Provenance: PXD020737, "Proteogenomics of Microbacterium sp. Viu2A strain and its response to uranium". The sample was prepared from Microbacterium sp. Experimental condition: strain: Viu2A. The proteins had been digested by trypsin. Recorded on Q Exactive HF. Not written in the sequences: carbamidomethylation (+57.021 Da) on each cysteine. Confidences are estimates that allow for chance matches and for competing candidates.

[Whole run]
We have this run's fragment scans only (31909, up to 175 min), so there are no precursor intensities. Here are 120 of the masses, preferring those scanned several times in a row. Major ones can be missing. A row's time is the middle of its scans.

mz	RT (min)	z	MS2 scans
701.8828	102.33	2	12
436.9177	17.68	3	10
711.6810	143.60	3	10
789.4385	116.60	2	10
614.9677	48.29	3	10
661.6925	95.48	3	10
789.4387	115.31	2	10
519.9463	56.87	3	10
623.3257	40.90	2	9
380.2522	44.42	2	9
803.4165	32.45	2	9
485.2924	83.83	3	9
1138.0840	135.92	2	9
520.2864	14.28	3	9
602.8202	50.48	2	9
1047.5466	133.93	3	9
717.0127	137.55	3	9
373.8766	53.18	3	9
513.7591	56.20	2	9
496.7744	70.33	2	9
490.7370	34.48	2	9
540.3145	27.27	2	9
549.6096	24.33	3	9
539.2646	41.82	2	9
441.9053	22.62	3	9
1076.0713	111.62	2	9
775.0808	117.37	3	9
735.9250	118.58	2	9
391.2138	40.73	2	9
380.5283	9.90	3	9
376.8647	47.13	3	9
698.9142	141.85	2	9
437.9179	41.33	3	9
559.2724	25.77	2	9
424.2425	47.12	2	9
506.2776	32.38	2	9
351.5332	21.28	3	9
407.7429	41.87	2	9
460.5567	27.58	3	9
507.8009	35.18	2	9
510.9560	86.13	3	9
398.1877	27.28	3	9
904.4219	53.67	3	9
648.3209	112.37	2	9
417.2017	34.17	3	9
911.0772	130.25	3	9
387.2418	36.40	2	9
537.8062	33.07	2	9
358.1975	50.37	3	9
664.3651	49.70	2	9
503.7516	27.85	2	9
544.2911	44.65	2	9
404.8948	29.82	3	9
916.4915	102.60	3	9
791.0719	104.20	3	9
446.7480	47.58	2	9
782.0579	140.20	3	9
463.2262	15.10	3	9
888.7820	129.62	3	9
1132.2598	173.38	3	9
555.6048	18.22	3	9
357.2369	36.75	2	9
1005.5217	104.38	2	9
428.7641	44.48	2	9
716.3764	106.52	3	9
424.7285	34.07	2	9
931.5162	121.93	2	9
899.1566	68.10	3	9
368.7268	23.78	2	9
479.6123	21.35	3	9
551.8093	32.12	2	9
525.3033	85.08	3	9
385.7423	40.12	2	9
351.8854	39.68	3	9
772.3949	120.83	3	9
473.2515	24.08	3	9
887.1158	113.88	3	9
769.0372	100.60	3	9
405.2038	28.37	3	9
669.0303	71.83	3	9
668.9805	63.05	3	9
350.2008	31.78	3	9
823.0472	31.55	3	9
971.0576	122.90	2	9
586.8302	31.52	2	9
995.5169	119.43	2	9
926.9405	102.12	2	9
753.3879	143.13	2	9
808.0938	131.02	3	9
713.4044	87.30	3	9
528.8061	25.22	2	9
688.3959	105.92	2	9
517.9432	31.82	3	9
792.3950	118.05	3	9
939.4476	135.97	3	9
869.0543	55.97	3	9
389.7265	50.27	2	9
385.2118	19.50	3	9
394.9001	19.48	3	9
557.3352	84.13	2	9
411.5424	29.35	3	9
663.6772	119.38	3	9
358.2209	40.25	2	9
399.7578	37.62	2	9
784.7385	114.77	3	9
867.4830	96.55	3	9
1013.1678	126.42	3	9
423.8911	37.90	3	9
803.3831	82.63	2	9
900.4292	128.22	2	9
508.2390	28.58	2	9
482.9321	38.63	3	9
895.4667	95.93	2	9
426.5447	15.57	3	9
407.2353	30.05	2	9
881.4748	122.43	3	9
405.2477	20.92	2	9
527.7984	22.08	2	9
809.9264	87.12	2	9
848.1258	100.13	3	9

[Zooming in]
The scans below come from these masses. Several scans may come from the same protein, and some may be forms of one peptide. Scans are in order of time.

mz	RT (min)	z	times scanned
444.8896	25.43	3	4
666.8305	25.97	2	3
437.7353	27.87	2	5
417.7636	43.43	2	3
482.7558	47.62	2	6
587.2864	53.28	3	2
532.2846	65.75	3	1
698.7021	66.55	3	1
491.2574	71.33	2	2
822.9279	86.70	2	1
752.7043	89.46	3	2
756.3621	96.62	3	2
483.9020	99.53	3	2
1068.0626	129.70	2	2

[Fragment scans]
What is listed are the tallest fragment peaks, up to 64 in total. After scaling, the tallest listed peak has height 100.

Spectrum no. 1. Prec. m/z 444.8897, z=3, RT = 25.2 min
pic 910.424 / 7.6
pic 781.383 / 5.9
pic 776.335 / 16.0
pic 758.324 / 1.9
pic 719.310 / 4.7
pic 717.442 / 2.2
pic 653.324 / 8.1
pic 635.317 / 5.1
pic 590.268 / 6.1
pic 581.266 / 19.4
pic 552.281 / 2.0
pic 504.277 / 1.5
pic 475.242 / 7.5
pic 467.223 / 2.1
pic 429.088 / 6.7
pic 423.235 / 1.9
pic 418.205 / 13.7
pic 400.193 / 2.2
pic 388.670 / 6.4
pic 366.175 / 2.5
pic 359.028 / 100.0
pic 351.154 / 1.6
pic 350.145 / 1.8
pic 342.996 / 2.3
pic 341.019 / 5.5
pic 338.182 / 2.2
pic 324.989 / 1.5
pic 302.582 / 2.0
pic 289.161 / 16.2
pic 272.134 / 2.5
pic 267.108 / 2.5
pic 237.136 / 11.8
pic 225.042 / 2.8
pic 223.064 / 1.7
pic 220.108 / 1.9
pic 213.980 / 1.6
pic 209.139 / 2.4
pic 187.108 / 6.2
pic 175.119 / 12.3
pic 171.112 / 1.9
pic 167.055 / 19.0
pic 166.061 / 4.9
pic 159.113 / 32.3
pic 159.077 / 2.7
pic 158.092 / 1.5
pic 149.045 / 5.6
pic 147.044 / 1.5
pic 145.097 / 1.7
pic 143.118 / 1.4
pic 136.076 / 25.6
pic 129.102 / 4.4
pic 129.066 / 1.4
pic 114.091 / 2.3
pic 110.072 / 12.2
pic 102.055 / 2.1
Peak annotations: 175.119 = y1, 289.161 = y2, 418.205 = y3, 581.266 = y4, 781.383 = y6, 910.424 = y7, 187.108 = b2, 423.235 = b4, 552.281 = b5, 653.324 = b6, 158.092 = y1-NH3, 272.134 = y2-NH3, 400.193 = y3-H2O, 635.317 = b6-H2O, 159.113 = a2, 209.139 = VH-CO internal, 237.136 = VH internal, 267.108 = HE internal, 366.175 = VHE internal, 467.223 = VHET internal, 102.055 = imm(E), 110.072 = imm(H), 136.076 = imm(Y)
Possible peptides:
1. SVVHETVYENR (secure, 99%)

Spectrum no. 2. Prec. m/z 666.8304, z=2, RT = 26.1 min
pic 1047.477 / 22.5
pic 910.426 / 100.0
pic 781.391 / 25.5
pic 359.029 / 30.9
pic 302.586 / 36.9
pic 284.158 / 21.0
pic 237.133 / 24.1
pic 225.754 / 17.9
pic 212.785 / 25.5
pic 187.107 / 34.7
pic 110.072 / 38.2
Same neutral mass as scan 1, in a different charge state. The peaks in common include that scan's b2, y6 and y7.
Peak annotations: 781.391 = y6, 910.426 = y7, 1047.477 = y8, 187.107 = b2, 237.133 = VH internal, 110.072 = imm(H)
Possible peptides:
1. SVVHETVYENR (probable, 90%)

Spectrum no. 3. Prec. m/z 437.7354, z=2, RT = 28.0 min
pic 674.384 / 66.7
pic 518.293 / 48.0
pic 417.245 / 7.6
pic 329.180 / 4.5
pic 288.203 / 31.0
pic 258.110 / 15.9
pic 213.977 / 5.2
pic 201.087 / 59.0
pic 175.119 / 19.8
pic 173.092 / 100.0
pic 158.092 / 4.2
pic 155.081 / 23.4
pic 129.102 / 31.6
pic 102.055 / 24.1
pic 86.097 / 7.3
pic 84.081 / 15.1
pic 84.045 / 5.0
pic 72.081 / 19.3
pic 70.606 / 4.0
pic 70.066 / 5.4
Peak annotations: 175.119 = y1, 288.203 = y2, 417.245 = y3, 518.293 = y4, 674.384 = y6, 201.087 = b2, 258.110 = b3, 158.092 = y1-NH3, 329.180 = y6-NH3++, 173.092 = a2, 72.081 = imm(V), 84.045 = imm(E-H2O), 86.097 = imm(L/I), 102.055 = imm(E)
Possible peptides:
1. AEGVTELR (secure, 99%)

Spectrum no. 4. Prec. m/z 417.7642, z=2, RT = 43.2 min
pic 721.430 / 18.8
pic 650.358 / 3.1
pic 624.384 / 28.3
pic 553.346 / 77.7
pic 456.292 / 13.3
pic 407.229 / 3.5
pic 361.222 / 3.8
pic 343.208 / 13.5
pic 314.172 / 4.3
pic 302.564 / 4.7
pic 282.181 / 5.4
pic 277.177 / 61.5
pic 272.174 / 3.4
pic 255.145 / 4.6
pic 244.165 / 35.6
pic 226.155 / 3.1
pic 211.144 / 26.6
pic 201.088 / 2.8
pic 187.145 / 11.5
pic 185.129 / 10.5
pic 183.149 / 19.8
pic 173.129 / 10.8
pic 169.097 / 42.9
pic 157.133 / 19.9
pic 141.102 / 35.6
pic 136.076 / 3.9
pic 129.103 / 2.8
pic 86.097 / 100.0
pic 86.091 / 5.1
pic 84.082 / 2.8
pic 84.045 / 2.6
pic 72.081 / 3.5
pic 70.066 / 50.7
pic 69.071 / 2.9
Peak annotations: 272.174 = y2, 343.208 = y3, 456.292 = y4, 553.346 = y5, 277.177 = y5++, 624.384 = y6, 721.430 = y7, 361.222 = y7++, 211.144 = b2, 282.181 = b3, 255.145 = y2-NH3, 183.149 = a2, 141.102 = PA-CO internal, 157.133 = LA-CO internal, 169.097 = PA internal, 185.129 = LA internal, 70.066 = imm(P), 86.097 = imm(L/I)
Possible peptides:
1. IPAPLAPR (secure, 99%)

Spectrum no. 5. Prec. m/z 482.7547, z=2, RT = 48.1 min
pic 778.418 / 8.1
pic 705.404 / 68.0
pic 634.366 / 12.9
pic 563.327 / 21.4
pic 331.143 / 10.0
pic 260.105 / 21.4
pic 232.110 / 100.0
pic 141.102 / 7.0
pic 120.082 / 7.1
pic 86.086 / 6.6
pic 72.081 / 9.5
Peak annotations: 563.327 = y5, 634.366 = y6, 705.404 = y7, 260.105 = b2, 331.143 = b3, 232.110 = a2, 72.081 = imm(V), 120.082 = imm(F)
Possible peptides:
1. CVAAFVAAR (probable, 90%)

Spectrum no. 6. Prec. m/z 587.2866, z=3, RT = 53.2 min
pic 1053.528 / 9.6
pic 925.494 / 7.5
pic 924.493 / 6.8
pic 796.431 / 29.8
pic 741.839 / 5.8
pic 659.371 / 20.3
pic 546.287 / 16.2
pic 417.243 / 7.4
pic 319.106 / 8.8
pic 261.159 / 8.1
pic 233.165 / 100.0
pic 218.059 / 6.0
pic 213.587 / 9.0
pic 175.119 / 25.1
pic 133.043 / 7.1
Peak annotations: 175.119 = y1, 417.243 = y3, 546.287 = y4, 659.371 = y5, 796.431 = y6, 924.493 = y7, 1053.528 = y8, 261.159 = b2, 741.839 = y12-NH3++, 233.165 = a2, 218.059 = CG internal, 319.106 = CGT internal, 133.043 = imm(C(cam)), 925.494 = y7 isotope
Possible peptides:
1. FICGTQEQHLELER (secure, 99%)

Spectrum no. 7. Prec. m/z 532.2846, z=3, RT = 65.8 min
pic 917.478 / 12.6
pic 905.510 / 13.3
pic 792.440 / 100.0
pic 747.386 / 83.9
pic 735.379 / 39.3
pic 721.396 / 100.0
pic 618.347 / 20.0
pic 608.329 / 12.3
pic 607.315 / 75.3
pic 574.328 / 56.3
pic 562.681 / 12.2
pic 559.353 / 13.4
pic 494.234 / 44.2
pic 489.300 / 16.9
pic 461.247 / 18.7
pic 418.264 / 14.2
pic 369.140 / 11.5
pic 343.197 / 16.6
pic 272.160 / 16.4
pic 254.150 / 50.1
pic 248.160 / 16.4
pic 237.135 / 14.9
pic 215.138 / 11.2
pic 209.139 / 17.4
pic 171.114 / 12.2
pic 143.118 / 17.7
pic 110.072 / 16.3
Peak annotations: 248.160 = y2, 418.264 = y4, 489.300 = y5, 618.347 = y6, 747.386 = y7, 917.478 = y9, 237.135 = b2, 494.234 = b5, 607.315 = b6, 735.379 = b8, 209.139 = a2, 143.118 = VA-CO internal, 171.114 = VA internal, 215.138 = LT internal, 110.072 = imm(H)
Possible peptides:
1. HVAGELAGIEEAGLTK (secure, 99%)
Apparently also in the isolation window: ASIAFLQASR (2+, m/z 532.30): 272.160 = b3, 343.197 = b4, 461.247 = y4, 574.328 = y5, 721.396 = y6

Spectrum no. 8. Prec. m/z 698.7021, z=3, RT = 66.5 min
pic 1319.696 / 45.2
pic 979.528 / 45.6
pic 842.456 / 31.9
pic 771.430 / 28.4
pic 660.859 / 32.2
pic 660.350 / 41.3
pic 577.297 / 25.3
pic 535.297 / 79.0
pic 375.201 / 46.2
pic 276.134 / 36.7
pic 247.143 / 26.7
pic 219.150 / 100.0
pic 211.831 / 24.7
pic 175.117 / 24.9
Peak annotations: 175.117 = y1, 535.297 = y5, 771.430 = y7, 842.456 = y8, 979.528 = y9, 1319.696 = y13, 660.350 = y13++, 247.143 = b2, 375.201 = b3, 219.150 = a2, 276.134 = FQ internal
Possible peptides:
1. VFQIDTAPAATHAHVGGFVR (probable, 90%)

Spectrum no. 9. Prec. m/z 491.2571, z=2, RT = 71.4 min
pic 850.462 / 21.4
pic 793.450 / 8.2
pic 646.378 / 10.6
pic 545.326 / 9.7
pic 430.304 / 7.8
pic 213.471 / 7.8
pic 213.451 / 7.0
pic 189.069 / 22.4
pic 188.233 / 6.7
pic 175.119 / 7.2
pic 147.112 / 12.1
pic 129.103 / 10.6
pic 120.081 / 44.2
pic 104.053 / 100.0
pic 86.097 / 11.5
Peak annotations: 147.112 = y1, 430.304 = y4, 545.326 = y5, 646.378 = y6, 793.450 = y7, 850.462 = y8, 189.069 = b2, 129.103 = y1-H2O, 86.097 = imm(L/I), 104.053 = imm(M), 120.081 = imm(F)
Possible peptides:
1. MGFTDALVK (secure, 99%)

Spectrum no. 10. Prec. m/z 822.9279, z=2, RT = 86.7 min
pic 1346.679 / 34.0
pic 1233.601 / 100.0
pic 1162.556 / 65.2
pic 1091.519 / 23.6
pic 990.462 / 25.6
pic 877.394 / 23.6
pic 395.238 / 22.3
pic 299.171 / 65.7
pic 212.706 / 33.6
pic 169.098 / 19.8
Peak annotations: 877.394 = y7, 1091.519 = y9, 1162.556 = y10, 1233.601 = y11, 1346.679 = y12, 299.171 = b3
Possible peptides:
1. QGLLAATISEEDLER (probable, 90%)

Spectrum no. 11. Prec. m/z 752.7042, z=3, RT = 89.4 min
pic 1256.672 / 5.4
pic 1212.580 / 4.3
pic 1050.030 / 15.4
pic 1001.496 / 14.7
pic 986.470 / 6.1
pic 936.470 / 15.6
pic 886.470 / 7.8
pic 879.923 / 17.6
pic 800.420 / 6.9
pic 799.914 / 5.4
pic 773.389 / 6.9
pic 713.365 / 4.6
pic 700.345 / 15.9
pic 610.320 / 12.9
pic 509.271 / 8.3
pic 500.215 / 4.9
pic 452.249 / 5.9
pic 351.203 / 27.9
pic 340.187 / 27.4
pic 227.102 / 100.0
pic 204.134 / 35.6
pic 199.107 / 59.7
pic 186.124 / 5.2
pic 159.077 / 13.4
Peak annotations: 204.134 = y2, 351.203 = y3, 452.249 = y4, 509.271 = y5, 610.320 = y6, 773.389 = y7, 886.470 = y8, 1001.496 = y9, 1256.672 = y11, 799.914 = y15++, 879.923 = y16++, 936.470 = y17++, 159.077 = b2, 186.124 = y2-H2O, 199.107 = TP internal, 227.102 = PE internal, 340.187 = PEL internal, 500.215 = PELC internal, 800.420 = y15++ isotope
Possible peptides:
1. GTPELCGVADRVDIYTGTFGK (secure, 99%)

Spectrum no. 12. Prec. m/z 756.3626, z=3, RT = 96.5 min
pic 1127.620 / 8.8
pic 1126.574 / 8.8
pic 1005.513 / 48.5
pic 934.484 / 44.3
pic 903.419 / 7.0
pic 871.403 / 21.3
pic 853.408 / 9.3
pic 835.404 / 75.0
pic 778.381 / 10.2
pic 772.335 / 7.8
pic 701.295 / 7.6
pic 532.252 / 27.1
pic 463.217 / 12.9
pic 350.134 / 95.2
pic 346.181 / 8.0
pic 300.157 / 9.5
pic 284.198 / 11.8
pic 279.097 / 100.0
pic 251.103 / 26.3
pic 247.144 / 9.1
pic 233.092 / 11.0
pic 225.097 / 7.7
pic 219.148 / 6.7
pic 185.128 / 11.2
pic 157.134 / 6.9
Peak annotations: 346.181 = y3, 532.252 = y5, 778.381 = y7, 835.404 = y8, 934.484 = y9, 1005.513 = y10, 853.408 = y16++, 279.097 = b2, 350.134 = b3, 463.217 = b4, 251.103 = a2, 157.134 = AL-CO internal, 185.128 = AL internal, 219.148 = VF-CO internal, 225.097 = SH internal, 247.144 = VF internal, 284.198 = ALV internal, 300.157 = DAL internal
Possible peptides:
1. YDALVFVDDSHAVGFVGENGR (secure, 99%)

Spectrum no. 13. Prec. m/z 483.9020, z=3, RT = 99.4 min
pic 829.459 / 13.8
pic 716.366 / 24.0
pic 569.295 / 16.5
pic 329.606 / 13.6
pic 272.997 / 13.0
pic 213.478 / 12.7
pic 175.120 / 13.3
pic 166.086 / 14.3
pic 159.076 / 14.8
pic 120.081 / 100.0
Peak annotations: 175.120 = y1, 569.295 = y4, 716.366 = y5, 829.459 = y6, 159.076 = b2, 120.081 = imm(F)
Possible peptides:
1. TGFEDALFHAWR (probable, 90%)

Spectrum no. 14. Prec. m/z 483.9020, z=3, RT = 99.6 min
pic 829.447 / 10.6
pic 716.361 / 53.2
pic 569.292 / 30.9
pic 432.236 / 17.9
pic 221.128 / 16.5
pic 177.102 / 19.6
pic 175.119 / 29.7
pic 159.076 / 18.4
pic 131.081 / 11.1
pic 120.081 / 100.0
Same precursor as scan 13 and at about the same time. The peaks in common include scan 13's b2, y1, y4, y5 and y6.
Peak annotations: 175.119 = y1, 432.236 = y3, 569.292 = y4, 716.361 = y5, 829.447 = y6, 159.076 = b2, 131.081 = a2, 120.081 = imm(F)
Possible peptides:
1. TGFEDALFHAWR (secure, 99%)

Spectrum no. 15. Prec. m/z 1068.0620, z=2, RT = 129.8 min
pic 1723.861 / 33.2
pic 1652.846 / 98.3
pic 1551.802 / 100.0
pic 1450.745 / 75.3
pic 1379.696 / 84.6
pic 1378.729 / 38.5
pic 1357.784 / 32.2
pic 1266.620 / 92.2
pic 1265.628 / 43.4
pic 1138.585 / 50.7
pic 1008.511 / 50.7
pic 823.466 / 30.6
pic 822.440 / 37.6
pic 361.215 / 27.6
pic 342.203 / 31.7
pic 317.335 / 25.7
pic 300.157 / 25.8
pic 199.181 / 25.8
Peak annotations: 361.215 = y3, 822.440 = y8, 1008.511 = y9, 1265.628 = y11, 1378.729 = y12, 342.203 = b3, 199.181 = a2, 300.157 = LDA internal
Possible peptides:
1. ILDAATTALQEWGYGLASVR (probable, 90%)

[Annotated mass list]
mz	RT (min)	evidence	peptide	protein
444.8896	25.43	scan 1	SVVHETVYENR	murA
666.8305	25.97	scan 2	SVVHETVYENR	murA
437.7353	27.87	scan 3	AEGVTELR	murA
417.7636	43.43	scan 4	IPAPLAPR	ilvB
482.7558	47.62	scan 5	CVAAFVAAR	kbl
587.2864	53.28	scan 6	FICGTQEQHLELER	kbl
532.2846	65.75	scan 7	HVAGELAGIEEAGLTK	kbl
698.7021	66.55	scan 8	VFQIDTAPAATHAHVGGFVR	ilvB
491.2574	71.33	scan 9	MGFTDALVK	murA
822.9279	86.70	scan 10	QGLLAATISEEDLER	leuD
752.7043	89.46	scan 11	GTPELCGVADRVDIYTGTFGK	kbl
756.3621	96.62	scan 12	YDALVFVDDSHAVGFVGENGR	kbl
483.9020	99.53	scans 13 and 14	TGFEDALFHAWR	leuD
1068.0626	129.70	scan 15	ILDAATTALQEWGYGLASVR	kbl

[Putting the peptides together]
- Scans 1, 2, 3 and 9: 3 peptides of UDP-N-acetylglucosamine 1-carboxyvinyltransferase (murA, A0ACD4B1I0, Microbacterium maritypicum). These scans cover residues 199-206 and 343-362 of its 455 residues.
- Scans 4 and 8: 2 peptides of Acetolactate synthase I/II/III large subunit (ilvB, A0A4Y4B804, Microbacterium maritypicum). These scans cover residues 173-180 and 291-310 of its 549 residues.
- Scans 5, 6, 7, 11, 12 and 15: 6 peptides of 2-amino-3-ketobutyrate coenzyme A ligase (kbl, A0AAD3X5W5, Microbacterium maritypicum). These scans cover residues 8-23, 60-93, 200-241 and 380-388 of its 392 residues.
- Scans 10, 13 and 14: 2 peptides of 3-isopropylmalate dehydratase small subunit (leuD, A0ACD4B1Q0, Microbacterium maritypicum). These scans cover residues 36-47 and 108-122 of its 198 residues.